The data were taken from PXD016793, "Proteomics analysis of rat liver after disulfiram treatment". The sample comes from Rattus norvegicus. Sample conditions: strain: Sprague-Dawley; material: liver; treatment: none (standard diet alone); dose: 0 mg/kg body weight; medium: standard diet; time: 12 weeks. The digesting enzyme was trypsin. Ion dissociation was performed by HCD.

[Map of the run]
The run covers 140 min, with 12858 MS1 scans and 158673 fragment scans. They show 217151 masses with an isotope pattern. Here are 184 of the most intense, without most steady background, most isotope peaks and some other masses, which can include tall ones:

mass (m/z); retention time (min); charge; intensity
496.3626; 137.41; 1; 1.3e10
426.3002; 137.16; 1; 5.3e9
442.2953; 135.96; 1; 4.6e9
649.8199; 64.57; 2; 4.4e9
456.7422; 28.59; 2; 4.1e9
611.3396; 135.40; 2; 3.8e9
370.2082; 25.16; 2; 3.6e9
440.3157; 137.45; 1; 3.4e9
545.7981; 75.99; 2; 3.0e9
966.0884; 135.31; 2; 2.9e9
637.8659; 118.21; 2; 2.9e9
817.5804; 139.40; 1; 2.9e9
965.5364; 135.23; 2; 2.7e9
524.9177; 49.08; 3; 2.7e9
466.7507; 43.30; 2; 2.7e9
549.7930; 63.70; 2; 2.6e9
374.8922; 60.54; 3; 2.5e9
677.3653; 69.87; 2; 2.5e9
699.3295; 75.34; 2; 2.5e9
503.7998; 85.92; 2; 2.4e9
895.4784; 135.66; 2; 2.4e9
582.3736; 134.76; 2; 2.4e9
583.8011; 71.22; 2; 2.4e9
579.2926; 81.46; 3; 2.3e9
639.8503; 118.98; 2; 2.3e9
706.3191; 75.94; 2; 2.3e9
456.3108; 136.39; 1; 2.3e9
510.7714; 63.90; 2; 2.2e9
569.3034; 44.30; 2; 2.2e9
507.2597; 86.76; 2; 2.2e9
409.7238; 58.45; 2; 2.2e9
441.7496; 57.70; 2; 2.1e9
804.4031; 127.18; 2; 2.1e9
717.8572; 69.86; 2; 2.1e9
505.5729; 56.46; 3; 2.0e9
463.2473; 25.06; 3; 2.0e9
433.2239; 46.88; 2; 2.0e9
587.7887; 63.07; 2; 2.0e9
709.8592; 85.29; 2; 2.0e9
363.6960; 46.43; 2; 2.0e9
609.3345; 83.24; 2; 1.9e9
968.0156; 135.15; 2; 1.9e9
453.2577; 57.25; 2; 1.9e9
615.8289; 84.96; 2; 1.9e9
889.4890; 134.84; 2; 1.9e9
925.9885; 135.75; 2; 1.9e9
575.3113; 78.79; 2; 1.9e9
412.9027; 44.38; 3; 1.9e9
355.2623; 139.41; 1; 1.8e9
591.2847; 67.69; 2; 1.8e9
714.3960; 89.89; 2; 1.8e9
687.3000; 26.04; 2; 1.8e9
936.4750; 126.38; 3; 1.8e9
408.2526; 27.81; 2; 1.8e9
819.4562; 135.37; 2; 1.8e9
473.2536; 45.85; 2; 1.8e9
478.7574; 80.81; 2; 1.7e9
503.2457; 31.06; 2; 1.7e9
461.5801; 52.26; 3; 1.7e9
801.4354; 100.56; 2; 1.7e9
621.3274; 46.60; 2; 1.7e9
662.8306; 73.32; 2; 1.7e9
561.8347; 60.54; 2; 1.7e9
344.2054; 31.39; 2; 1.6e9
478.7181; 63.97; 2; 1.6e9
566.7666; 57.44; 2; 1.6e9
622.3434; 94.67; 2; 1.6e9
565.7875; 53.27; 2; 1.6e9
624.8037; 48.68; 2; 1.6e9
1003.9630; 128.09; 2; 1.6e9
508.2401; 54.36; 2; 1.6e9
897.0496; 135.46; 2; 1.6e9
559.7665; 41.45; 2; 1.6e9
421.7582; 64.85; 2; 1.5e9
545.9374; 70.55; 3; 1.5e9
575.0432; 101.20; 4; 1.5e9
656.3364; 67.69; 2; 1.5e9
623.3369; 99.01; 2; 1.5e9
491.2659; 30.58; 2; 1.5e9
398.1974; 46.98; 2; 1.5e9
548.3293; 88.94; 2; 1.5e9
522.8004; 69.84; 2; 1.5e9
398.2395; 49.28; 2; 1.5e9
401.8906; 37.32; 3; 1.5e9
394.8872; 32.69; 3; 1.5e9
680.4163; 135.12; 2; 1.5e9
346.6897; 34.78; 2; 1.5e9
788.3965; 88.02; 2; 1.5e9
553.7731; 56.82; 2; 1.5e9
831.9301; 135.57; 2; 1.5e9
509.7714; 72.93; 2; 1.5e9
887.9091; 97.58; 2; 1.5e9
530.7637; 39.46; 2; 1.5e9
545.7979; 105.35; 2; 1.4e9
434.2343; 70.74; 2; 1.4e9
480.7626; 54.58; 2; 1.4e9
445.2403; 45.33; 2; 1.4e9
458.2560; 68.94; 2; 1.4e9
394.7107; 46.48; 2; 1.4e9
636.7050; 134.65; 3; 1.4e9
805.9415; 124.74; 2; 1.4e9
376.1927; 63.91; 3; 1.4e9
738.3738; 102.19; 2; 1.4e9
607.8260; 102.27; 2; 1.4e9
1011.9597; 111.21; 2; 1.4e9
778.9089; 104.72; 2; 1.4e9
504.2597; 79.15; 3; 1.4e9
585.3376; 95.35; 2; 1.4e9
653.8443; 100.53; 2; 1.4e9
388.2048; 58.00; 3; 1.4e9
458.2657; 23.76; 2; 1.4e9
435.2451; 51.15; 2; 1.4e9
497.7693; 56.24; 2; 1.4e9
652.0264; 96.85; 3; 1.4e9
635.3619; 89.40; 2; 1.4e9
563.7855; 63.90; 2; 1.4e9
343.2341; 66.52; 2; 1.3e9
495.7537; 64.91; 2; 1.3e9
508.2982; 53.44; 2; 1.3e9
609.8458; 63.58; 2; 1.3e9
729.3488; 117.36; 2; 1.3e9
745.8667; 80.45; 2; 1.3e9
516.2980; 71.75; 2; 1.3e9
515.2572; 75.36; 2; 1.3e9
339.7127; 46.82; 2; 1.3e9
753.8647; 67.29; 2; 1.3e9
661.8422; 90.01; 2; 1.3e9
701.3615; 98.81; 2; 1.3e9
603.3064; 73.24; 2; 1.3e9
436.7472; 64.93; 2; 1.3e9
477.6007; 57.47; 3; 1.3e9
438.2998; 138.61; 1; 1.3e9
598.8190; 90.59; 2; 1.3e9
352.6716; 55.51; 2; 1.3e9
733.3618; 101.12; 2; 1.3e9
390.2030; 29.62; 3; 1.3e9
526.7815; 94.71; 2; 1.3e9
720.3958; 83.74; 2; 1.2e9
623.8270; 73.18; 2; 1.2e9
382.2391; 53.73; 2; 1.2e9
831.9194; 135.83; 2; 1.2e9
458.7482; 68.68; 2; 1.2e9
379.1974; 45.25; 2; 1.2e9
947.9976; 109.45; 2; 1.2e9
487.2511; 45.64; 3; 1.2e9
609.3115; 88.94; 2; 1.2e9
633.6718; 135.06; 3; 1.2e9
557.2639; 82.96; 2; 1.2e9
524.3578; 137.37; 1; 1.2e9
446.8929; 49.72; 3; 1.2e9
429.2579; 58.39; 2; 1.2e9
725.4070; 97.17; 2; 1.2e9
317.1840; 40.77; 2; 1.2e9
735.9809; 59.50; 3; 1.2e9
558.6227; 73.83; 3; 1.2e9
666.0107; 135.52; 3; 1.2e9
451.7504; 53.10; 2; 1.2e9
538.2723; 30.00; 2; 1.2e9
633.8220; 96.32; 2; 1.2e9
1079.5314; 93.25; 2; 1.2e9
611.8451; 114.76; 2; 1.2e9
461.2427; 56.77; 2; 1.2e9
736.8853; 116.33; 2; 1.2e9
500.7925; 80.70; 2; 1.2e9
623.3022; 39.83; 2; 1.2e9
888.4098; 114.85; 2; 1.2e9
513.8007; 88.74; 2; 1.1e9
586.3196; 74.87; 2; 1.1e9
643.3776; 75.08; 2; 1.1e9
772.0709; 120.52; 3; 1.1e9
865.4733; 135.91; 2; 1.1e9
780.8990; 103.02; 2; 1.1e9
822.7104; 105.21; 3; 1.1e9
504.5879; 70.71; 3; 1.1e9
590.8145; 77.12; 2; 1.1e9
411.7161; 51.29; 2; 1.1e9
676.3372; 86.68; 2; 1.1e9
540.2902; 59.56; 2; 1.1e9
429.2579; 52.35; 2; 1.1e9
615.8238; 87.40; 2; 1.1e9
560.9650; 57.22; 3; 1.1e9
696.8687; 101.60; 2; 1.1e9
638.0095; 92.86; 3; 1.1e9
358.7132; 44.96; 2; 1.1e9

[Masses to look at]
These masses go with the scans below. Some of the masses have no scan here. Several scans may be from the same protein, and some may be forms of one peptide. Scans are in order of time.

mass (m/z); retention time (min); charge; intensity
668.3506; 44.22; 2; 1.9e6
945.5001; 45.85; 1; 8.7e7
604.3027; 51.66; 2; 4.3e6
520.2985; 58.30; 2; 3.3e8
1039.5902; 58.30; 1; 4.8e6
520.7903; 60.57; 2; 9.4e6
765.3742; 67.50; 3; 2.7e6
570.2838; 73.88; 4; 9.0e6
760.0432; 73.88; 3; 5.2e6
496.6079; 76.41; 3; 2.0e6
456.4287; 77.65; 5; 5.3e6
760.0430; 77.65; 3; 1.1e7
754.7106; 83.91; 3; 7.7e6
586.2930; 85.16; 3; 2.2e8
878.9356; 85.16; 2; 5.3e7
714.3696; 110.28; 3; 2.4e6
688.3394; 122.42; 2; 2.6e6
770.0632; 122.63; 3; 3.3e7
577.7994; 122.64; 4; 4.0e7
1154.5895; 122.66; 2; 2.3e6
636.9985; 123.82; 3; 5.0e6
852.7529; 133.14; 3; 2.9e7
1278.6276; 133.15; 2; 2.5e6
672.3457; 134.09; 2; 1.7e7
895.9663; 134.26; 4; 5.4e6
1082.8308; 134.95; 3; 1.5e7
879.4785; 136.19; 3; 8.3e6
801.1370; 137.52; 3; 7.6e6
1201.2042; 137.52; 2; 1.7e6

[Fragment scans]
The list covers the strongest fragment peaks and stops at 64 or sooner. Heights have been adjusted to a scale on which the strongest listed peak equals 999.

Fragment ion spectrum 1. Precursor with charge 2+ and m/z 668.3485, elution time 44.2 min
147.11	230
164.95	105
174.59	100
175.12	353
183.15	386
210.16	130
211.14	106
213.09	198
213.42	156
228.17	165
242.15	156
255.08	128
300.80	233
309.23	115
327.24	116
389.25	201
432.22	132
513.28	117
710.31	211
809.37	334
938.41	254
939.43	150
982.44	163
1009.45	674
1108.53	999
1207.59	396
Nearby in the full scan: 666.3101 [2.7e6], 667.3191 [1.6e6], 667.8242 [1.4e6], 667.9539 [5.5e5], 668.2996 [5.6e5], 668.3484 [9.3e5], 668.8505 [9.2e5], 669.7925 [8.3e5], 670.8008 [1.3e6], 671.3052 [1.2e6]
Labelled peaks: 175.12: y1 +R | 432.22: y3 +QE | 710.31: y5 +YD | 809.37: y6 +V | 938.41: y7 +E | 1009.45: y8 +A | 1108.53: y9 +V | 1207.59: y10 +V | 228.17: b2 +KV | 327.24: b3 +V | 210.16: b2-H2O | 211.14: b2-NH3 | 309.23: b3-H2O
Best candidate: KVVAEVYDQER
Confidence in the match: near certain, 99%
Protein: Poly(U)-binding-splicing factor PUF60 (Puf60, Q9WV25)

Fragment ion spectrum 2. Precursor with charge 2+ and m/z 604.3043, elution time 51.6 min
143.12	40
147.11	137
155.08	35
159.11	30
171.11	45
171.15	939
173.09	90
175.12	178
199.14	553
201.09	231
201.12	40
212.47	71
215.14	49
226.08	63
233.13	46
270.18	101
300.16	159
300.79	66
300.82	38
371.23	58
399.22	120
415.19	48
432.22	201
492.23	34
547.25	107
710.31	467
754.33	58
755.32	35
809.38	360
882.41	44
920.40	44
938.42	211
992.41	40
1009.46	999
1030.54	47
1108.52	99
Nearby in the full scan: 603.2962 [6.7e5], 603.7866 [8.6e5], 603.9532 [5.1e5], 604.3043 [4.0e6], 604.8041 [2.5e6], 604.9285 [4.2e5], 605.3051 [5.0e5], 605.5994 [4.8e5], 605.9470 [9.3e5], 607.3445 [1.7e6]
Compared with scan 1, the neutral mass is about 128.09 Da lighter. Recurring here: scan 1's y1, y3, y5, y6, y7, y8 and y9.
Labelled peaks: 175.12: y1 +R | 432.22: y3 +QE | 547.25: y4 +D | 710.31: y5 +Y | 809.38: y6 +V | 938.42: y7 +E | 1009.46: y8 +A | 1108.52: y9 +V | 199.14: b2 +VV | 270.18: b3 +A | 399.22: b4 +E | 415.19: y3-NH3 | 920.40: y7-H2O | 171.15: a2 | 371.23: a4 | 143.12: int(VA-CO) | 171.11: int(VA) | 173.09: int(AE-CO) | 201.09: int(AE) | 300.16: int(VAE)
Best candidate: VVAEVYDQER
Confidence in the match: near certain, 99%
Protein: Poly(U)-binding-splicing factor PUF60 (Puf60, Q9WV25)

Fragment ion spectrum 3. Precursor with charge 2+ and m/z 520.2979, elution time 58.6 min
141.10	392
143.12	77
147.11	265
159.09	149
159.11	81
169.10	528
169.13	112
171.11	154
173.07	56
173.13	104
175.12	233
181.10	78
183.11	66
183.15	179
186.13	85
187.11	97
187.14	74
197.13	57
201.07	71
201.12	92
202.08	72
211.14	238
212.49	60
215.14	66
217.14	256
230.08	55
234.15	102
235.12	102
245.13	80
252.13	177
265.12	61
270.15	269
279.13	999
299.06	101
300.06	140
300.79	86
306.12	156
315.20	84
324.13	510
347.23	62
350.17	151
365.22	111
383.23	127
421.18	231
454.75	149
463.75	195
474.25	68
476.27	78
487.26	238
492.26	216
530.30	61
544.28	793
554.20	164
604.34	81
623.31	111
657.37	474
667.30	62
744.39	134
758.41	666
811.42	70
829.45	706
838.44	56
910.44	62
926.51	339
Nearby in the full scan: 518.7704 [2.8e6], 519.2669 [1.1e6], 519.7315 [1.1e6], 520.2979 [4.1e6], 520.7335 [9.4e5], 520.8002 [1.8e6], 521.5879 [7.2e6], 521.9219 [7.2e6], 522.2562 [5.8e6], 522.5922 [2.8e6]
Labelled peaks: 175.12: y1 +R | 487.26: y4 +PNT | 544.28: y5 +G | 657.37: y6 +L | 758.41: y7 +T | 829.45: y8 +A | 926.51: y9 +P | 463.75: y9++ | 211.14: b2 +IP | 383.23: b4 +AT | 454.75: y9-H2O++ | 365.22: b4-H2O | 183.15: a2 | 252.13: int(PAT-H2O) | 270.15: int(PAT)
Best candidate: IPATLGPNTR
Confidence in the match: near certain, 99%
Protein: UDP-glucuronosyltransferase 2B37 (Ugt2b37, P19488)

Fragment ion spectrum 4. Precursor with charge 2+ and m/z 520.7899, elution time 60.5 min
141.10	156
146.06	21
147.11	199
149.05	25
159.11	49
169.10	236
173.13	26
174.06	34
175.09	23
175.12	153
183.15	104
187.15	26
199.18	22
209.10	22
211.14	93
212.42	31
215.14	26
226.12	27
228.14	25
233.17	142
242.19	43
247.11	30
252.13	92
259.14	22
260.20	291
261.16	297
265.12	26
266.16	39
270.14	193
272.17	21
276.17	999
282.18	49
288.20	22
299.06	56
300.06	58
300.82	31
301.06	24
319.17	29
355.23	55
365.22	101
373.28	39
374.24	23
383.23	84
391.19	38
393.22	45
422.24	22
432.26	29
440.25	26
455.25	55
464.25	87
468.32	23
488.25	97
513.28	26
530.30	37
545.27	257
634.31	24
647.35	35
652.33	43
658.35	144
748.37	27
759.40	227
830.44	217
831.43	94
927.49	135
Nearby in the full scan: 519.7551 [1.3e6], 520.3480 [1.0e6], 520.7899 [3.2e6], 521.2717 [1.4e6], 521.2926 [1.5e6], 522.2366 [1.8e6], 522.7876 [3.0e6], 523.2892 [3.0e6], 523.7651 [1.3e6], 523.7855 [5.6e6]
Against scan 3, this peptide measures about 0.98 Da heavier. Shared peaks include that scan's b2, b4 and y1. Shifted by that mass: that scan's y4 to 488.25, y5 to 545.27, y6 to 658.35, y7 to 759.40, y8 to 830.44.
Labelled peaks: 175.12: y1 +R | 276.17: y2 +T | 391.19: y3 +N(+0.98) | 488.25: y4 +P | 545.27: y5 +G | 658.35: y6 +L | 759.40: y7 +T | 830.44: y8 +A | 927.49: y9 +P | 464.25: y9++ | 211.14: b2 +IP | 282.18: b3 +A | 383.23: b4 +T | 259.14: y2-NH3 | 455.25: y9-H2O++ | 365.22: b4-H2O | 183.15: a2 | 355.23: a4 | 141.10: int(PA-CO) | 169.10: int(PA) | 187.15: int(TL-CO) | 215.14: int(TL) | 252.13: int(PAT-H2O) | 270.14: int(PAT) | 440.25: int(PATLG)
Best candidate: IPATLGPN(+0.98)TR
Confidence in the match: near certain, 99%
Protein: UDP-glucuronosyltransferase 2B37 (Ugt2b37, P19488)

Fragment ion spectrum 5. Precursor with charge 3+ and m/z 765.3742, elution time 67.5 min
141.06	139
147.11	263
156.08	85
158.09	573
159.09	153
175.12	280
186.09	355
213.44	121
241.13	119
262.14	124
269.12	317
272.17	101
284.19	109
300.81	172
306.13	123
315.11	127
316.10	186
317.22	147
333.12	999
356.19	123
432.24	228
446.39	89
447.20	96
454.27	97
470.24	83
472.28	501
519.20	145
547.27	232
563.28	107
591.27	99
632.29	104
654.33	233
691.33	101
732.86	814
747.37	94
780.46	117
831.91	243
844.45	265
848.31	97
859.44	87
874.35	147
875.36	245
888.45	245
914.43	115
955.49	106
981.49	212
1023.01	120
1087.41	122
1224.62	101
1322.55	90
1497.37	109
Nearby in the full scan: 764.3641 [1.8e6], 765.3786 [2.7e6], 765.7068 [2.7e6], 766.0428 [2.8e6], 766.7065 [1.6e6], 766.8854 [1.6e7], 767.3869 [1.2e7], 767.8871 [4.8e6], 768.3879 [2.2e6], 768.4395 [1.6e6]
Labelled peaks: 147.11: y1 +K | 262.14: y2 +D | 472.28: y4 +PL | 844.45: y7 +PM(+15.99)K | 1224.62: y10 +HDQ | 831.91: y14++ | 888.45: y15++ +L | 981.49: y16++ +W | 186.09: b2 +NA | 333.12: b3 +M(+15.99) | 519.20: b4 +W | 632.29: b5 +L | 454.27: y4-H2O | 780.46: y7-CH4SO | 955.49: y8-NH3 | 269.12: b3-CH4SO | 315.11: b3-H2O | 316.10: b3-NH3 | 158.09: a2 | 159.09: imm(W)
Best candidate: NAM(+15.99)WLSTIHHDQPM(+15.99)KPLDK
Confidence in the match: near certain, 99%
Protein: UDP-glucuronosyltransferase 2B37 (Ugt2b37, P19488)

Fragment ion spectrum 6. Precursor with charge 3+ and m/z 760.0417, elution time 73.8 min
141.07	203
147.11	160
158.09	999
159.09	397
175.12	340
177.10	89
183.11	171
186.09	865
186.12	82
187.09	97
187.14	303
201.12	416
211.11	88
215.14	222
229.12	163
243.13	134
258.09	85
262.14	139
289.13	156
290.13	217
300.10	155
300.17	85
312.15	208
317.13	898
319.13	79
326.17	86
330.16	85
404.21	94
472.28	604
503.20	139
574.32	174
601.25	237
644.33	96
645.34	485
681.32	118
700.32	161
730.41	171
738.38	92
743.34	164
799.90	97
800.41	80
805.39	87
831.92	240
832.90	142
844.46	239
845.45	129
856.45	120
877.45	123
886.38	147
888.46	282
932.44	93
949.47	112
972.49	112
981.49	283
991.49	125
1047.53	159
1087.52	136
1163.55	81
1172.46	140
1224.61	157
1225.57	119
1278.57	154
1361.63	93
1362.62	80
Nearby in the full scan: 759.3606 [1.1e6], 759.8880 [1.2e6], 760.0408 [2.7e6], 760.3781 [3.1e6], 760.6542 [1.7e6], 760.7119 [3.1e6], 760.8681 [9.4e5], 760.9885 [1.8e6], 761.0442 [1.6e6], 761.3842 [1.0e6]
Against scan 5, the neutral mass is about 16.00 Da lighter. Recurring here: scan 5's y1, y2, y4, y7, y10, y14++, y15++ and y16++. Shifted by that mass: scan 5's b3 to 317.13, b4 to 503.20.
Labelled peaks: 147.11: y1 +K | 262.14: y2 +D | 472.28: y4 +PL | 844.46: y7 +PM(+15.99)K | 1224.61: y10 +HDQ | 831.92: y14++ | 888.46: y15++ +L | 981.49: y16++ +W | 186.09: b2 +NA | 317.13: b3 +M | 503.20: b4 +W | 972.49: y16-H2O++ | 300.10: b3-NH3 | 158.09: a2 | 289.13: a3 | 183.11: int(LS-H2O) | 187.14: int(TI-CO) | 201.12: int(LS) | 215.14: int(TI) | 229.12: int(LD) | 300.17: int(WL) | 326.17: int(PLD) | 159.09: imm(W)
Best candidate: NAMWLSTIHHDQPM(+15.99)KPLDK
Confidence in the match: near certain, 99%
Protein: UDP-glucuronosyltransferase 2B37 (Ugt2b37, P19488)

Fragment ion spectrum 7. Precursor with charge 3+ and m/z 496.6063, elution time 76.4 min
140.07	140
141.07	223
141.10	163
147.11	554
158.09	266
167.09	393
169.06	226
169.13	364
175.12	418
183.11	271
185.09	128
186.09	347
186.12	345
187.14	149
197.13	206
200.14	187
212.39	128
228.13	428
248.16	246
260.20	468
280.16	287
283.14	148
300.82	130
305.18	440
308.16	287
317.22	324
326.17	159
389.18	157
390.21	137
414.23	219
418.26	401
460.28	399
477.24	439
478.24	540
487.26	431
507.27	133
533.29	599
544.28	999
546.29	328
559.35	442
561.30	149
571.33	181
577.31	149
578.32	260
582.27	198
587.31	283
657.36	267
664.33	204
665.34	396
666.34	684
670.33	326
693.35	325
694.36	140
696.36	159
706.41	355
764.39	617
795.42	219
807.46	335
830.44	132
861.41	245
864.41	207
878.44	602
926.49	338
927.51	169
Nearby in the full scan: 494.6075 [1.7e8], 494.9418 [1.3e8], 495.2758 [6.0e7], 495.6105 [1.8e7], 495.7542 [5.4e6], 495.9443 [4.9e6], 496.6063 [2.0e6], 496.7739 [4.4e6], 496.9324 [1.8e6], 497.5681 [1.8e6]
Labelled peaks: 175.12: y1 +R | 390.21: y3 +NT | 487.26: y4 +P | 544.28: y5 +G | 657.36: y6 +L | 926.49: y9 +PAT | 561.30: b5 | 830.44: b8 +PAT | 158.09: y1-NH3
Best candidate: FDGKIPATLGPNTR as its M+1 isotope
Confidence in the match: very likely, 90%
Protein: UDP-glucuronosyltransferase 2B37 (Ugt2b37, P19488)

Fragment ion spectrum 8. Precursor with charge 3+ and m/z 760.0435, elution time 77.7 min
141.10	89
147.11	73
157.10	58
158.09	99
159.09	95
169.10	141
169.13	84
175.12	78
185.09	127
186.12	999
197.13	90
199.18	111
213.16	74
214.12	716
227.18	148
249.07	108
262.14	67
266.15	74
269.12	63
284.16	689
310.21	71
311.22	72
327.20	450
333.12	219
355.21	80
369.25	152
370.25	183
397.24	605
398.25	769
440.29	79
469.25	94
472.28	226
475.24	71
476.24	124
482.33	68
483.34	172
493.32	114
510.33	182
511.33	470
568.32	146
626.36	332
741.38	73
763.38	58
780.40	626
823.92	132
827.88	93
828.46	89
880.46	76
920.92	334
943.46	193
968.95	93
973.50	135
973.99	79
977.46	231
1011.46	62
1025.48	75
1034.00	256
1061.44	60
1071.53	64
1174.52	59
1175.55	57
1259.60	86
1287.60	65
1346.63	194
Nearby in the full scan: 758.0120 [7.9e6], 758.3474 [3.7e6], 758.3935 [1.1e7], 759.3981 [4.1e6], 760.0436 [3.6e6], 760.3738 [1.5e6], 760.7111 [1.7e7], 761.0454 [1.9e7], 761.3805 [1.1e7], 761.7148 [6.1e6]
The same precursor as scan 6, but 4 min later. A modification may sit on another residue here, which would move the fragments between the two sites. Shared peaks include scan 6's y1, y2 and y4.
Labelled peaks: 147.11: y1 +K | 262.14: y2 +D | 472.28: y4 +PL | 828.46: y7 +PMK | 1071.53: y9 +DQ | 780.40: y13++ | 823.92: y14++ +S | 880.46: y15++ +L | 973.50: y16++ +W | 333.12: b3 +NAM(+15.99) | 269.12: b3-CH4SO | 943.46: b16-H2O++ | 158.09: a2 | 159.09: imm(W)
Best candidate: NAM(+15.99)WLSTIHHDQPMKPLDK
Confidence in the match: near certain, 99%
Protein: UDP-glucuronosyltransferase 2B37 (Ugt2b37, P19488)
Probable co-eluting peptide: NVIIWGNHSSTQYPDVNHAK (3+, m/z 760.71): 214.12: b2 | 327.20: b3 | 355.21: y3 | 440.29: b4 | 469.25: y4 | 568.32: y5 | 1259.60: y11 | 1346.63: y12

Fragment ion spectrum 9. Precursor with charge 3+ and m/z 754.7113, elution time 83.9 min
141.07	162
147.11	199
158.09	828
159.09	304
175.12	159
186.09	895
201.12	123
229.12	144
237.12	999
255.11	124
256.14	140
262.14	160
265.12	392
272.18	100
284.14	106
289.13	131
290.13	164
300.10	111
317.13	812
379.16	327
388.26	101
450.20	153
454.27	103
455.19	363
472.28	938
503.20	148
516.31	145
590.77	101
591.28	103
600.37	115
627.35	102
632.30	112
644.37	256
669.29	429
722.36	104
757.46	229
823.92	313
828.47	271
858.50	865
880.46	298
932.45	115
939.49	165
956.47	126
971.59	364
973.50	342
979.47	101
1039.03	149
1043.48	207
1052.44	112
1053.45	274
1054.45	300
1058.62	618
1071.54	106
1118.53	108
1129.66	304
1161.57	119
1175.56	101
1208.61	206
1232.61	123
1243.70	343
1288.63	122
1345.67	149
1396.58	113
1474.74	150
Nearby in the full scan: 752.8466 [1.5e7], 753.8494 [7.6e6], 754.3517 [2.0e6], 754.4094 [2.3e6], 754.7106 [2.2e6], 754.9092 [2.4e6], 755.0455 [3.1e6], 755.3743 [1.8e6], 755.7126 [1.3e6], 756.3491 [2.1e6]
Against scan 6, the neutral mass is about 15.99 Da lighter. Shared peaks include scan 6's b2, b3, b4, y1, y2 and y4. Moved by the same mass, divided by the ion's charge: scan 6's y7 to 828.47, y10 to 1208.61, y14++ to 823.92, y15++ to 880.46, y16++ to 973.50.
Labelled peaks: 147.11: y1 +K | 262.14: y2 +D | 472.28: y4 +PL | 600.37: y5 +K | 828.47: y7 +PM | 1071.54: y9 +DQ | 1208.61: y10 +H | 1345.67: y11 +H | 823.92: y14++ +STI | 880.46: y15++ +L | 973.50: y16++ +W | 1039.03: y17++ +M | 186.09: b2 +NA | 317.13: b3 +M | 503.20: b4 +W | 454.27: y4-H2O | 939.49: y8-NH3 | 300.10: b3-NH3 | 158.09: a2 | 289.13: a3 | 201.12: int(LS) | 229.12: int(LD) | 159.09: imm(W)
Best candidate: NAMWLSTIHHDQPMKPLDK
Confidence in the match: near certain, 99%
Protein: UDP-glucuronosyltransferase 2B37 (Ugt2b37, P19488)
Probable co-eluting peptide: TYNASITLQQQLK (2+, m/z 754.41): 265.12: b2 | 379.16: b3 | 388.26: y3 | 450.20: b4 | 516.31: y4 | 644.37: y5 | 757.46: y6 | 858.50: y7 | 971.59: y8 | 1058.62: y9 | 1129.66: y10 | 1243.70: y11

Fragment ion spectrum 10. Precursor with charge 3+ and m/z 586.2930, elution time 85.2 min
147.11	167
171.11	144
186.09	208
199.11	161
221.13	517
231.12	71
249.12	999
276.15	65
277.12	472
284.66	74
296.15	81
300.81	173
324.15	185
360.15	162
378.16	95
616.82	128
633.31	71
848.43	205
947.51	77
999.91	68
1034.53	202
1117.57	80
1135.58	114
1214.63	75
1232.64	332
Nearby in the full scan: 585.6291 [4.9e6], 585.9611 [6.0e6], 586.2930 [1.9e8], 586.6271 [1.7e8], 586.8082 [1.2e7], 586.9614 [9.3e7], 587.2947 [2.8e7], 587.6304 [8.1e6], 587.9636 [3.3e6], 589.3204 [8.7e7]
Labelled peaks: 147.11: y1 +K | 276.15: y2 +E | 633.31: y5 +DEL | 848.43: y7 +SK | 947.51: y8 +V | 1034.53: y9 +S | 1135.58: y10 +T | 1232.64: y11 +P | 616.82: y11++ | 277.12: b2 +FE | 378.16: b3 +T | 1117.57: y10-H2O | 1214.63: y11-H2O | 360.15: b3-H2O | 249.12: a2 | 171.11: int(PT-CO) | 199.11: int(PT)
Best candidate: FETFPTSVSKDELEK
Confidence in the match: near certain, 99%
Protein: UDP-glucuronosyltransferase 2B37 (Ugt2b37, P19488)

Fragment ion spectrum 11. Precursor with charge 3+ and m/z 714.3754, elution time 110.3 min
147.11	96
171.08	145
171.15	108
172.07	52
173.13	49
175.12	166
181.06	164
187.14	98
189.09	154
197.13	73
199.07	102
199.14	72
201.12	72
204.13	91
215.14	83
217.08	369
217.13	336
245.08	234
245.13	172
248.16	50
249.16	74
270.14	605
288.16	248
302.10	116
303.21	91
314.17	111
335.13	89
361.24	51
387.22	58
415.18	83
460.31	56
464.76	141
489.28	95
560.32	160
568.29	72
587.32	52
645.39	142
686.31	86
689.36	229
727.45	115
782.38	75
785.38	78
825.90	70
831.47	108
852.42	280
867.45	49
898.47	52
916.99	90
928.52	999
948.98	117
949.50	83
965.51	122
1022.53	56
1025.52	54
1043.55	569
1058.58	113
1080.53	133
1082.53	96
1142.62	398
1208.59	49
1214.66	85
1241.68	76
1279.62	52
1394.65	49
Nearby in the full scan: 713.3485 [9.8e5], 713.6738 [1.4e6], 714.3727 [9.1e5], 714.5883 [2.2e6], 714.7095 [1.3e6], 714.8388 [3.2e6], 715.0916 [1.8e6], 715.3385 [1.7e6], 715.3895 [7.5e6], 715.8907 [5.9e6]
Labelled peaks: nothing assigned
Best candidate: no confident match

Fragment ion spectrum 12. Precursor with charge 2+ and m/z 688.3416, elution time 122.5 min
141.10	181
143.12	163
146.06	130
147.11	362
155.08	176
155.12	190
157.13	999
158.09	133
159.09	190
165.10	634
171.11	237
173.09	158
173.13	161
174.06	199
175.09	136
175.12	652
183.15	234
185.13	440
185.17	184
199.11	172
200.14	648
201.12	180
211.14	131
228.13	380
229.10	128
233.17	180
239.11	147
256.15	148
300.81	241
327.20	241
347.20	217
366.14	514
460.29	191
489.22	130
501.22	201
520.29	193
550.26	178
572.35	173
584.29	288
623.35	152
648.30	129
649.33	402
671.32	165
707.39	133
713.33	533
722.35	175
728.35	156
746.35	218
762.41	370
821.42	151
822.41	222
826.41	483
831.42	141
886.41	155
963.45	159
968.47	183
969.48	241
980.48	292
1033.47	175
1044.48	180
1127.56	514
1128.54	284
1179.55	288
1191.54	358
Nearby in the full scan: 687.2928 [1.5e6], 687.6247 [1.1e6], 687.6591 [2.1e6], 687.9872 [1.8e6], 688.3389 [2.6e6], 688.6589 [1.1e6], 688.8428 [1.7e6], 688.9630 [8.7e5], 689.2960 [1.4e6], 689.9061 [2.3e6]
Labelled peaks: 175.12: y1 +R | 584.29: y4 +YVM(+15.99) | 713.33: y5 +E | 826.41: y6 +I | 1044.48: y7 +W(+31.99) | 1191.54: y8 +F | 185.13: b2 +AI | 550.26: b4 +FW(+31.99) | 158.09: y1-NH3 | 520.29: y4-CH4SO | 762.41: y6-CH4SO | 980.48: y7-CH4SO | 157.13: a2 | 159.09: imm(W)
Best candidate: AIFW(+31.99)IEYVM(+15.99)R
Confidence in the match: very likely, 90%
Protein: UDP-glucuronosyltransferase 2B37 (Ugt2b37, P19488)

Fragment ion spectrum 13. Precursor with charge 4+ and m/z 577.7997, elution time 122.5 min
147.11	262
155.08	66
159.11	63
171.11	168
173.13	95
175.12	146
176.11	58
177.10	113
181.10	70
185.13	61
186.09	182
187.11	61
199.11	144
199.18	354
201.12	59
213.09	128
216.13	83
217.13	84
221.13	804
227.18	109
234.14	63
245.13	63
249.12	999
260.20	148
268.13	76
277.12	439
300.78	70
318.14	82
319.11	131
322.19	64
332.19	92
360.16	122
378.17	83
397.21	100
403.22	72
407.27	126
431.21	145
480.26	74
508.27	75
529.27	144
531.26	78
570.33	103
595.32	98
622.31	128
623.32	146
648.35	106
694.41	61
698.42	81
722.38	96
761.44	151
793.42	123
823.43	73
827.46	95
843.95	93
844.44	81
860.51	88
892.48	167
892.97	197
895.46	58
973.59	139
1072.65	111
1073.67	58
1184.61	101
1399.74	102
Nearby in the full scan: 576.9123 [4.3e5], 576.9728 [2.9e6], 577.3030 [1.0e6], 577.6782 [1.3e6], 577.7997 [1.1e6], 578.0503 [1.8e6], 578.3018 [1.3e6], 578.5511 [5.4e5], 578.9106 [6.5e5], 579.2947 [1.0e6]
Compared with scan 10, the neutral mass is about 551.31 Da heavier. The peaks in common include scan 10's b2, b3 and y1. Shifted by that mass, divided by the ion's charge: scan 10's y2 to 827.46 (y6 here), y5 to 1184.61 (y9 here), y7 to 1399.74 (y11 here), y11++ to 892.48 (y15++ here).
Labelled peaks: 147.11: y1 +K | 260.20: y2 +I | 407.27: y3 +F | 570.33: y4 +Y | 698.42: y5 +K | 827.46: y6 +E | 1184.61: y9 +DEL | 1399.74: y11 +SK | 793.42: y13++ +SV | 843.95: y14++ +T | 892.48: y15++ +P | 595.32: y15+++ | 277.12: b2 +FE | 378.17: b3 +T | 648.35: y10-NH3++ | 360.16: b3-H2O | 249.12: a2
Best candidate: FETFPTSVSKDELEKYFIK
Confidence in the match: near certain, 99%
Protein: UDP-glucuronosyltransferase 2B37 (Ugt2b37, P19488)

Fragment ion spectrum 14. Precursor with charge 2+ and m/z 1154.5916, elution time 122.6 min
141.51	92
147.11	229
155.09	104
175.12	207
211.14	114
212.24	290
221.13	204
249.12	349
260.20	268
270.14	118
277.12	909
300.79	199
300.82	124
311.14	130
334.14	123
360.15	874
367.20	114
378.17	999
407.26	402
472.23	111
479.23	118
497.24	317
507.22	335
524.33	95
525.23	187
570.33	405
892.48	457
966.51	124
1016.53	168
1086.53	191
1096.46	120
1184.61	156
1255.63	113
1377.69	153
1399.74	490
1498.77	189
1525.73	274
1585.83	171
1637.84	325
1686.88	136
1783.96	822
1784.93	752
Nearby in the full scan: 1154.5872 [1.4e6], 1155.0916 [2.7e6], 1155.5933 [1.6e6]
Same neutral mass as scan 13, in a different charge state and at about the same time. Shared peaks include that scan's b3, y1, y2, y3, y4, y9, y11 and y15++.
Labelled peaks: 147.11: y1 +K | 260.20: y2 +I | 407.26: y3 +F | 570.33: y4 +Y | 1184.61: y9 | 1399.74: y11 +SK | 1585.83: y13 +SV | 1686.88: y14 +T | 1783.96: y15 +P | 892.48: y15++ | 1016.53: y17++ +TF | 277.12: b2 +FE | 378.17: b3 +T | 525.23: b4 +F | 360.15: b3-H2O | 507.22: b4-H2O | 249.12: a2 | 497.24: a4 | 311.14: int(YF)
Best candidate: FETFPTSVSKDELEKYFIK
Confidence in the match: near certain, 99%
Protein: UDP-glucuronosyltransferase 2B37 (Ugt2b37, P19488)

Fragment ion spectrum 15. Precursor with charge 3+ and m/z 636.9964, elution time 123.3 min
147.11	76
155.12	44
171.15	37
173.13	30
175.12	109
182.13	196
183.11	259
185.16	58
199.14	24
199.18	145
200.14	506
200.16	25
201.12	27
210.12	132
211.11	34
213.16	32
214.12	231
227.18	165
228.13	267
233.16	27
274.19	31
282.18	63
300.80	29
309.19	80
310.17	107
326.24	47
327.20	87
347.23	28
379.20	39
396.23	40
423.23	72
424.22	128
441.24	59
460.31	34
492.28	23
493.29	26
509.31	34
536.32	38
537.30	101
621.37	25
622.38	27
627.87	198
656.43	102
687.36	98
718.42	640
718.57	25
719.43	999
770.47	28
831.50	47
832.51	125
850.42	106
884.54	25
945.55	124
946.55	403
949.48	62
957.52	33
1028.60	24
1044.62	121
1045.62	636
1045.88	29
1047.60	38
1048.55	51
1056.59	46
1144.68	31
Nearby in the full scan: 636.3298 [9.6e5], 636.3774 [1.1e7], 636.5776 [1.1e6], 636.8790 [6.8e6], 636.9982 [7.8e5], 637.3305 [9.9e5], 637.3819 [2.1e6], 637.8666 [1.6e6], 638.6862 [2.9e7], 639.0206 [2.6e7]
Labelled peaks: 147.11: y1 +K | 347.23: y3 +TV | 460.31: y4 +L | 656.43: y6 +PV | 770.47: y7 +N | 227.18: b2 +IL | 199.18: a2
Best candidate: ILYMM(+15.99)DEINNPVLTVK
Confidence in the match: toss-up, 50%
Other candidates: ILYM(+15.99)MDEINNPVLTVK (toss-up, 40%)
These differ only in where the modification sits.
Protein: Cytochrome c oxidase subunit 2 (Mt-co2, P00406)
Probable co-eluting peptide: QVVNIPSFIVR (2+, m/z 636.38): 175.12: y1 | 228.13: b2 | 274.19: y2 | 327.20: b3 | 441.24: b4 | 621.37: y5 | 718.42: y6 | 831.50: y7 | 945.55: y8 | 1044.62: y9

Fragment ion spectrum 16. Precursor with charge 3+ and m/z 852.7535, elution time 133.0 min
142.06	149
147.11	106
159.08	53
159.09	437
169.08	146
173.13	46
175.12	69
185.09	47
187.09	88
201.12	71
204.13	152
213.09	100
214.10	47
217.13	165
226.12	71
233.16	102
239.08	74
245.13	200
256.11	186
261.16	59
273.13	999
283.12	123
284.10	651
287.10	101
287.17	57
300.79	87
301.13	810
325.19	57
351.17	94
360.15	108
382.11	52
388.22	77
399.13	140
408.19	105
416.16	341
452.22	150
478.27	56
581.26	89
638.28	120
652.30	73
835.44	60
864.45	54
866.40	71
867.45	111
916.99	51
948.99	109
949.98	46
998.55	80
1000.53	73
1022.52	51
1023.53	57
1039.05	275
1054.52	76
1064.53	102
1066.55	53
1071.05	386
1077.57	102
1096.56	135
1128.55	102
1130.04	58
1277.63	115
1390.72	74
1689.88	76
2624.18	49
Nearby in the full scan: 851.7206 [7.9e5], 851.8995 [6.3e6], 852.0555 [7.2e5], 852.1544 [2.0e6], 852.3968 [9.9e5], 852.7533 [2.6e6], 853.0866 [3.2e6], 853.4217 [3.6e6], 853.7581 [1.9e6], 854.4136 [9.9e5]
Labelled peaks: 147.11: y1 +K | 204.13: y2 +G | 351.17: y3 +M(+15.99) | 452.22: y4 +T | 581.26: y5 +E | 652.30: y6 +A | 1064.53: y10 | 1277.63: y12 +GR | 1390.72: y13 +L | 867.45: y16++ +TEI | 948.99: y17++ +Y | 1022.52: y18++ +F | 1071.05: y19++ +P | 1128.55: y20++ +D | 301.13: b2 +NW | 416.16: b3 +D | 287.17: y3-CH4SO | 388.22: y4-CH4SO | 1000.53: y10-CH4SO | 916.99: y17-CH4SO++ | 1039.05: y19-CH4SO++ | 1096.56: y20-CH4SO++ | 283.12: b2-H2O | 284.10: b2-NH3 | 399.13: b3-NH3 | 273.13: a2 | 185.09: int(DP-CO) | 213.09: int(DP) | 217.13: int(PF-CO) | 245.13: int(PF) | 360.15: int(DPF) | 408.19: int(PFY) | 638.28: int(PFYTE) | 159.09: imm(W)
Best candidate: NWDPFYTEILGRPTTLAETM(+15.99)GK
Confidence in the match: near certain, 99%
Protein: UDP-glucuronosyltransferase 2B37 (Ugt2b37, P19488)

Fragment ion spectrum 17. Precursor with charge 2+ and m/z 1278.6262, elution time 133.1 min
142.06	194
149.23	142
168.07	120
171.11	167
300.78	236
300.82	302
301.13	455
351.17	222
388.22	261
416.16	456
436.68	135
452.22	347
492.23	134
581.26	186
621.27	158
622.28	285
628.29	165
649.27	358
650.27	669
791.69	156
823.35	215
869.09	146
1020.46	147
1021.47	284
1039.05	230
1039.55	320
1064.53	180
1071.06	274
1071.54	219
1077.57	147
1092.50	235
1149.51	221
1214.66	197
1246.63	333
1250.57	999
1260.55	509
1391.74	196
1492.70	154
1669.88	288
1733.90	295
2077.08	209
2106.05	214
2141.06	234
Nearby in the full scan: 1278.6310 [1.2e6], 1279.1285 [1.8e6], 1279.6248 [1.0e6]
Same neutral mass as scan 16, in a different charge state and at about the same time. Shared peaks include scan 16's b2, b3, y3, y4, y5, y10 and y19++.
Labelled peaks: 351.17: y3 +M(+15.99)GK | 452.22: y4 +T | 581.26: y5 +E | 1064.53: y10 | 1733.90: y16 | 2141.06: y19 +PFY | 1071.06: y19++ | 301.13: b2 +NW | 416.16: b3 +D | 823.35: b6 +PFY | 1492.70: b12 | 388.22: y4-CH4SO | 1039.05: y19-CH4SO++ | 1149.51: b9-NH3 | 1246.63: prec-CH4SO++ | 1039.55: y19-CH4SO++ iso1
Best candidate: NWDPFYTEILGRPTTLAETM(+15.99)GK
Confidence in the match: very likely, 90%
Protein: UDP-glucuronosyltransferase 2B37 (Ugt2b37, P19488)

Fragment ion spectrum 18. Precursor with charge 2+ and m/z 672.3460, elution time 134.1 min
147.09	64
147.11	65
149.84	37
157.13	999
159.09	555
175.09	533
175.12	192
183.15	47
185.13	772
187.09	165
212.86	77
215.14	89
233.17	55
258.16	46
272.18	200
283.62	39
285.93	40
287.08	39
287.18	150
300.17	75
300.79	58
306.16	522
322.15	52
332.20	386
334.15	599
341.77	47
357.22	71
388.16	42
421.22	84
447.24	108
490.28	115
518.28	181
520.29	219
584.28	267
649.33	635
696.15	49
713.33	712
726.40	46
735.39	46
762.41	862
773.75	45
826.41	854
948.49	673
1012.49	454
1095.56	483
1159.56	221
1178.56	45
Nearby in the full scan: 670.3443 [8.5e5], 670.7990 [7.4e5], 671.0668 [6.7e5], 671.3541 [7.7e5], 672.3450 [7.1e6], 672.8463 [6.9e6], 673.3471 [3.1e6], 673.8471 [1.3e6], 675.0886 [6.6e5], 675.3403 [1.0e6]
Relative to scan 12, this peptide measures about 31.99 Da lighter. The peaks in common include scan 12's b2, y1, y4, y5 and y6. Shifted by that mass: that scan's b4 to 518.28, y7 to 1012.49, y8 to 1159.56.
Labelled peaks: 175.12: y1 +R | 322.15: y2 +M(+15.99) | 421.22: y3 +V | 584.28: y4 +Y | 713.33: y5 +E | 826.41: y6 +I | 1012.49: y7 +W | 1159.56: y8 +F | 185.13: b2 +AI | 332.20: b3 +F | 518.28: b4 +W | 258.16: y2-CH4SO | 357.22: y3-CH4SO | 520.29: y4-CH4SO | 649.33: y5-CH4SO | 762.41: y6-CH4SO | 948.49: y7-CH4SO | 1095.56: y8-CH4SO | 157.13: a2 | 490.28: a4 | 306.16: int(FW-CO) | 334.15: int(FW) | 447.24: int(IFW) | 159.09: imm(W)
Best candidate: AIFWIEYVM(+15.99)R
Confidence in the match: near certain, 99%
Protein: UDP-glucuronosyltransferase 2B37 (Ugt2b37, P19488)

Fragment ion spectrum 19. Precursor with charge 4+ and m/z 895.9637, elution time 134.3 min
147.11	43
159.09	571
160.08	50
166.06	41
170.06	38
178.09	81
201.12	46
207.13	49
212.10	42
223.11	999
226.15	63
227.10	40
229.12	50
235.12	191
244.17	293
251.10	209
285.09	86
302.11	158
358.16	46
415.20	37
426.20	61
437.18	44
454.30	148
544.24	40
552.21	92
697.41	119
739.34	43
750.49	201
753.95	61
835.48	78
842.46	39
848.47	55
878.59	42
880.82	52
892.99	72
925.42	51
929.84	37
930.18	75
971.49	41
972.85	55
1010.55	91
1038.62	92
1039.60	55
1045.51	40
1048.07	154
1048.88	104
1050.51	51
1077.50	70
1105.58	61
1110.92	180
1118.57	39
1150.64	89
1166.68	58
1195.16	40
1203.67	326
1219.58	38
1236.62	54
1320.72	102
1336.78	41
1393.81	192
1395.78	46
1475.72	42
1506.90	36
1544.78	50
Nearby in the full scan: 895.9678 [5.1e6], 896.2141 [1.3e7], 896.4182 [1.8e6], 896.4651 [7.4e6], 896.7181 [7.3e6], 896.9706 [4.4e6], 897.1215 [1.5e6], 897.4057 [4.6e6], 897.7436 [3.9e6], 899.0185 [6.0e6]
Labelled peaks: 147.11: y1 +K | 244.17: y2 +P | 454.30: y4 +PL | 750.49: y7 +PAK | 878.59: y8 +K | 1038.62: y9 +C(+57.02) | 1166.68: y10 +Q | 1336.78: y12 +GL | 1393.81: y13 +G | 697.41: y13++ | 1506.90: y14 +I | 753.95: y14++ | 835.48: y15++ +Y | 892.99: y16++ +D | 1048.07: y19++ +PNV | 1203.67: y22++ +PTL | 848.47: y23+++ +H | 1320.72: y24++ +P | 880.82: y24+++ | 929.84: y25+++ +F | 972.85: y26+++ +E | 1010.55: y27+++ +L | 1048.88: y28+++ +D | 1110.92: y29+++ +W | 251.10: b2 +SY | 437.18: b3 +W | 552.21: b4 +D | 226.15: y2-H2O | 1195.16: y22-NH3++ | 223.11: a2 | 201.12: int(DL-CO) | 207.13: int(PH-CO) | 212.10: int(PN) | 229.12: int(DL) | 235.12: int(PH) | 302.11: int(WD) | 358.16: int(DLE) | 415.20: int(WDL) | 426.20: int(PNVD) | 544.24: int(WDLE) | 159.09: imm(W) | 930.18: y25+++ iso1
Best candidate: SYWDLEFPHPTLPNVDYIGGLQC(+57.02)KPAKPLPK
Confidence in the match: near certain, 99%
Protein: UDP-glucuronosyltransferase 2B37 (Ugt2b37, P19488)

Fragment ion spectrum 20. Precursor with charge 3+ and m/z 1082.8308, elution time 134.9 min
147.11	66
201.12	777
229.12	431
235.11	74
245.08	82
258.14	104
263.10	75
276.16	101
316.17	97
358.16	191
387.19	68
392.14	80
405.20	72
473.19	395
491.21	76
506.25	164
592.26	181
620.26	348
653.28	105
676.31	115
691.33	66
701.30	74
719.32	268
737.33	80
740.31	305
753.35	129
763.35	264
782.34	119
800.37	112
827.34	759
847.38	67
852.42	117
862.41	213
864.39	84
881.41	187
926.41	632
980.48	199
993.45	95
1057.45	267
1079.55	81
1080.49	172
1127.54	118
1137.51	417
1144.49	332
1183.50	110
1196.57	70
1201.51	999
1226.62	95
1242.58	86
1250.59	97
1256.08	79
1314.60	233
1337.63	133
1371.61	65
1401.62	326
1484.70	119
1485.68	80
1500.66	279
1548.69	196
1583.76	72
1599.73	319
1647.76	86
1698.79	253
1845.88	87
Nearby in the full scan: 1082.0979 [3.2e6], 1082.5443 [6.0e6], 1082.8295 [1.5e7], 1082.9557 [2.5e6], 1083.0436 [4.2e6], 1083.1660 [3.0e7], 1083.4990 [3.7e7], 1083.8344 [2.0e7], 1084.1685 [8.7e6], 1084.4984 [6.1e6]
Labelled peaks: 147.11: y1 +K | 276.16: y2 +E | 405.20: y3 +E | 506.25: y4 +T | 653.28: y5 +M(+15.99) | 740.31: y6 +S | 827.34: y7 +S | 926.41: y8 +V | 1057.45: y9 +M | 1144.49: y10 +S | 1201.51: y11 +G | 1314.60: y12 +L | 1548.69: y14 +FS | 1647.76: y15 +V | 229.12: b2 +DI | 358.16: b3 +E | 473.19: b4 +D | 620.26: b5 +F | 719.32: b6 +V | 847.38: b7 +Q | 701.30: b13++ | 1500.66: b14 +V | 1599.73: b15 +V | 800.37: b15++ | 1698.79: b16 +V | 1845.88: b17 +F | 258.14: y2-H2O | 387.19: y3-H2O | 676.31: y6-CH4SO | 763.35: y7-CH4SO | 862.41: y8-CH4SO | 993.45: y9-CH4SO | 1080.49: y10-CH4SO | 1137.51: y11-CH4SO | 1183.50: y11-H2O | 1250.59: y12-CH4SO | 1337.63: y13-CH4SO | 1484.70: y14-CH4SO | 1583.76: y15-CH4SO | 1256.08: y24-NH3++ | 201.12: a2 | 592.26: a5 | 691.33: a6 | 235.11: int(FS) | 245.08: int(ED) | 263.10: int(DF) | 392.14: int(EDF) | 491.21: int(EDFV)
Best candidate: DIEDFVQSSGEHGVVVFSLGSMVSSM(+15.99)TEEK
Confidence in the match: near certain, 99%
Protein: UDP-glucuronosyltransferase 2B37 (Ugt2b37, P19488)

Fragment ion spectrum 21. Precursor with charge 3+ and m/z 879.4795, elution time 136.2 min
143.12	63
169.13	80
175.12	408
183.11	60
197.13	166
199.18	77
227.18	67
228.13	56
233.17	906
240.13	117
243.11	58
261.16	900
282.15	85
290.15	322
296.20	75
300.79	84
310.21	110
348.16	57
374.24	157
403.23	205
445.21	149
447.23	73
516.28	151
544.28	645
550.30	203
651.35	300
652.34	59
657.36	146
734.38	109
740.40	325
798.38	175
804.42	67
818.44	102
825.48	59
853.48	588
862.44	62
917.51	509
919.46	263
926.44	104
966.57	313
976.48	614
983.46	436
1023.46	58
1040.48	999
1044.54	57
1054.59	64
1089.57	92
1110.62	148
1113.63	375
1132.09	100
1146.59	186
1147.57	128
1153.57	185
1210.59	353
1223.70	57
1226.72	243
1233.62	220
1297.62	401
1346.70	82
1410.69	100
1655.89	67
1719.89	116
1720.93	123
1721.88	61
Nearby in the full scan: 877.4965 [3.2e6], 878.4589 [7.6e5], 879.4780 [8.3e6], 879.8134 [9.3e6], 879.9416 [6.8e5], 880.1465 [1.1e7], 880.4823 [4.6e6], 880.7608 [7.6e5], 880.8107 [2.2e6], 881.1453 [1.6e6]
Labelled peaks: 175.12: y1 +R | 290.15: y2 +D | 403.23: y3 +I | 550.30: y4 +F | 651.35: y5 +T | 798.38: y6 +M(+15.99) | 926.44: y7 +Q | 983.46: y8 +G | 1040.48: y9 +G | 1153.57: y10 +L | 1210.59: y11 +G | 1297.62: y12 +S | 1410.69: y13 +L | 1132.09: y21++ | 261.16: b2 +FI | 374.24: b3 +L | 818.44: b7 | 917.51: b8 +V | 1113.63: b10 +PV | 1226.72: b11 +I | 862.44: y7-CH4SO | 919.46: y8-CH4SO | 976.48: y9-CH4SO | 1023.46: y9-NH3 | 1089.57: y10-CH4SO | 1146.59: y11-CH4SO | 1233.62: y12-CH4SO | 1346.70: y13-CH4SO | 233.17: a2 | 169.13: int(VP-CO) | 197.13: int(VP) | 199.18: int(IL-CO) | 227.18: int(IL) | 228.13: int(GLG) | 243.11: int(GGQ) | 282.15: int(PPS) | 296.20: int(VPV) | 310.21: int(PVI) | 348.16: int(PSY) | 445.21: int(PPSY) | 447.23: int(PSYV) | 544.28: int(PPSYV)
Best candidate: FILPPSYVPVILSGLGGQM(+15.99)TFIDR
Confidence in the match: near certain, 99%
Protein: UDP-glucuronosyltransferase 2B37 (Ugt2b37, P19488)

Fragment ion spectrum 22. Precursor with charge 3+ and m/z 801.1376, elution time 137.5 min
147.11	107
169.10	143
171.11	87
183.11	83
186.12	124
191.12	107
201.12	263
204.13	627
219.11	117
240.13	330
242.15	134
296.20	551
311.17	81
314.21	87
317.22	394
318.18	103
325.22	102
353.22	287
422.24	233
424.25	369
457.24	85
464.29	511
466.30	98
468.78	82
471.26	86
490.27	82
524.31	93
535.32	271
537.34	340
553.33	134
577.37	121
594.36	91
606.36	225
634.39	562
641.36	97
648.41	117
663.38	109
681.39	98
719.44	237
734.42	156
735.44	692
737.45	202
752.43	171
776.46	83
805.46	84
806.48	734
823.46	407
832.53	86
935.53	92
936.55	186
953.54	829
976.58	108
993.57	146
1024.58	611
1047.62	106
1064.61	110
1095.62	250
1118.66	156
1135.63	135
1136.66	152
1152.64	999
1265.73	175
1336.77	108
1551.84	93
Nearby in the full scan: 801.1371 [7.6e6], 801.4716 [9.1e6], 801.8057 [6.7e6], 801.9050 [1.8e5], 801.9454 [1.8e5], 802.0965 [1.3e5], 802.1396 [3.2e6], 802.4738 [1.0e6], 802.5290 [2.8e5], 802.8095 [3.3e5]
Labelled peaks: 147.11: y1 +K | 204.13: y2 +G | 317.22: y3 +L | 464.29: y4 +F | 577.37: y5 +L | 634.39: y6 +G | 735.44: y7 +T | 806.48: y8 +A | 953.54: y9 +F | 1024.58: y10 +A | 1095.62: y11 +A | 1152.64: y12 +G | 1265.73: y13 +L | 1336.77: y14 +A | 1551.84: y17 +GSA | 201.12: b2 +LS | 314.21: b3 +I | 553.33: b6 +PAA | 737.45: b8 +LA | 1136.66: b13 | 186.12: y2-H2O | 935.53: y9-H2O | 183.11: b2-H2O | 296.20: b3-H2O | 535.32: b6-H2O | 648.41: b7-H2O | 719.44: b8-H2O | 832.53: b9-H2O | 976.58: b11-H2O | 1047.62: b12-H2O | 1118.66: b13-H2O | 169.10: int(PA) | 171.11: int(LG) | 191.12: int(AF-CO) | 219.11: int(AF) | 240.13: int(PAA) | 242.15: int(ALG) | 318.18: int(GLF) | 353.22: int(IPAA) | 424.25: int(PAALA) | 537.34: int(PAALAL)
Best candidate: LSIPAALALGSAALGAAFATGLFLGK
Confidence in the match: near certain, 99%
Protein: Catechol-O-methyltransferase domain containing 1 (Predicted), isoform CRA_b (Comtd1_predicted, A6KKT6)

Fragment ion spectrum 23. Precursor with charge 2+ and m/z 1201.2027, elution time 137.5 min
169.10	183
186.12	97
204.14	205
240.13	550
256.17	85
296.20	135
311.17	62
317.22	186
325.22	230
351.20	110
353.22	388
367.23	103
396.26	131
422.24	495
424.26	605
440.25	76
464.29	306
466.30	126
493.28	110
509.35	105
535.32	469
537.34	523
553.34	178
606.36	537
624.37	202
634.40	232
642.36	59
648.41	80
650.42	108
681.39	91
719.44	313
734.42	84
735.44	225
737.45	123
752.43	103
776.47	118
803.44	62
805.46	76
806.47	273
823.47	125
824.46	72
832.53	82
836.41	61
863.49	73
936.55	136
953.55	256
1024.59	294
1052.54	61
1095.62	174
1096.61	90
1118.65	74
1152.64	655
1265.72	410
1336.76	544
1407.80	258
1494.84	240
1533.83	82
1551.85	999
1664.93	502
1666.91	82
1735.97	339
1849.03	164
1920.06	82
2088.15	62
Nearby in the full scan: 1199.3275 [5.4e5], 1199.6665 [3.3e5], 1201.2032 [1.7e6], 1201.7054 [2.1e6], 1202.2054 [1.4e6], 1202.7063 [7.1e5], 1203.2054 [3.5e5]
Same neutral mass as scan 22, at another charge and at about the same time. Shared peaks include that scan's y8, y9, y10, y11, y12, y13, y14 and y17.
Labelled peaks: 204.14: y2 +GK | 317.22: y3 +L | 464.29: y4 +F | 634.40: y6 +GL | 735.44: y7 +T | 806.47: y8 +A | 953.55: y9 +F | 1024.59: y10 +A | 1095.62: y11 +A | 1152.64: y12 +G | 1265.72: y13 +L | 1336.76: y14 +A | 1407.80: y15 +A | 1494.84: y16 +S | 1551.85: y17 +G | 1664.93: y18 +L | 1735.97: y19 +A | 1849.03: y20 +L | 1920.06: y21 +A | 2088.15: y23 +PA | 553.34: b6 | 737.45: b8 +LA | 186.12: y2-H2O | 624.37: y13-H2O++ | 1533.83: y17-H2O | 824.46: y18-NH3++ | 296.20: b3-H2O | 535.32: b6-H2O | 648.41: b7-H2O | 719.44: b8-H2O | 832.53: b9-H2O | 1118.65: b13-H2O | 169.10: int(PA) | 240.13: int(PAA) | 256.17: int(AAL) | 353.22: int(IPAA) | 424.26: int(PAALA) | 537.34: int(PAALAL)
Best candidate: LSIPAALALGSAALGAAFATGLFLGK
Confidence in the match: near certain, 99%
Protein: Catechol-O-methyltransferase domain containing 1 (Predicted), isoform CRA_b (Comtd1_predicted, A6KKT6)

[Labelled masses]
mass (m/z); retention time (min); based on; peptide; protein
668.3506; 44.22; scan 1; KVVAEVYDQER; Puf60
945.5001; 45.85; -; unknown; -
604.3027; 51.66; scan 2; VVAEVYDQER; Puf60
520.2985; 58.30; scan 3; IPATLGPNTR; Ugt2b37
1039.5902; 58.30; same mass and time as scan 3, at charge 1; IPATLGPNTR; Ugt2b37
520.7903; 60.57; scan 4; IPATLGPN(+0.98)TR; Ugt2b37
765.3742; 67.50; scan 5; NAM(+15.99)WLSTIHHDQPM(+15.99)KPLDK; Ugt2b37
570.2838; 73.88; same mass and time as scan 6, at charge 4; NAMWLSTIHHDQPM(+15.99)KPLDK; Ugt2b37
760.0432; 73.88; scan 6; NAMWLSTIHHDQPM(+15.99)KPLDK; Ugt2b37
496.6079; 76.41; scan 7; FDGKIPATLGPNTR as its M+1 isotope; Ugt2b37
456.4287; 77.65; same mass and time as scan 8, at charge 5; NAM(+15.99)WLSTIHHDQPMKPLDK; Ugt2b37
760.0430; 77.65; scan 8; NAM(+15.99)WLSTIHHDQPMKPLDK; Ugt2b37
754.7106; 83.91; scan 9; NAMWLSTIHHDQPMKPLDK; Ugt2b37
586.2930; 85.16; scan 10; FETFPTSVSKDELEK; Ugt2b37
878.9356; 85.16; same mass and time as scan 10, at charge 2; FETFPTSVSKDELEK; Ugt2b37
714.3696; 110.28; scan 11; unknown; -
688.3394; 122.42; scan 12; AIFW(+31.99)IEYVM(+15.99)R; Ugt2b37
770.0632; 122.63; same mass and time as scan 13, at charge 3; FETFPTSVSKDELEKYFIK; Ugt2b37
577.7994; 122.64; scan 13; FETFPTSVSKDELEKYFIK; Ugt2b37
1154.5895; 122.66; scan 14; FETFPTSVSKDELEKYFIK; Ugt2b37
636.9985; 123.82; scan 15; ILYMM(+15.99)DEINNPVLTVK (site uncertain); Mt-co2
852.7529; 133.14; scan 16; NWDPFYTEILGRPTTLAETM(+15.99)GK; Ugt2b37
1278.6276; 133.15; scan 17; NWDPFYTEILGRPTTLAETM(+15.99)GK; Ugt2b37
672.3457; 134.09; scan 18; AIFWIEYVM(+15.99)R; Ugt2b37
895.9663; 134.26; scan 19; SYWDLEFPHPTLPNVDYIGGLQC(+57.02)KPAKPLPK; Ugt2b37
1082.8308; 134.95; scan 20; DIEDFVQSSGEHGVVVFSLGSMVSSM(+15.99)TEEK; Ugt2b37
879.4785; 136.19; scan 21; FILPPSYVPVILSGLGGQM(+15.99)TFIDR; Ugt2b37
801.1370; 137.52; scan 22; LSIPAALALGSAALGAAFATGLFLGK; Catechol-O-methyltransferase domain containing 1 (Predicted), isoform CRA_b (A6KKT6)
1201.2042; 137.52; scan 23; LSIPAALALGSAALGAAFATGLFLGK; Catechol-O-methyltransferase domain containing 1 (Predicted), isoform CRA_b (A6KKT6)

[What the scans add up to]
- Scans 1 and 2: 2 peptides of Poly(U)-binding-splicing factor PUF60 (Puf60, Q9WV25). These scans cover residues 546-556 of its 564 residues.
- Scans 3, 4, 5, 6, 7, 8, 9, 10, 12, 13, 14, 16, 17, 18, 19, 20 and 21: 10 peptides of UDP-glucuronosyltransferase 2B37 (Ugt2b37, P19488). These scans cover residues 74-92, 188-211, 232-253, 261-321, 340-353 and 442-470 of its 530 residues.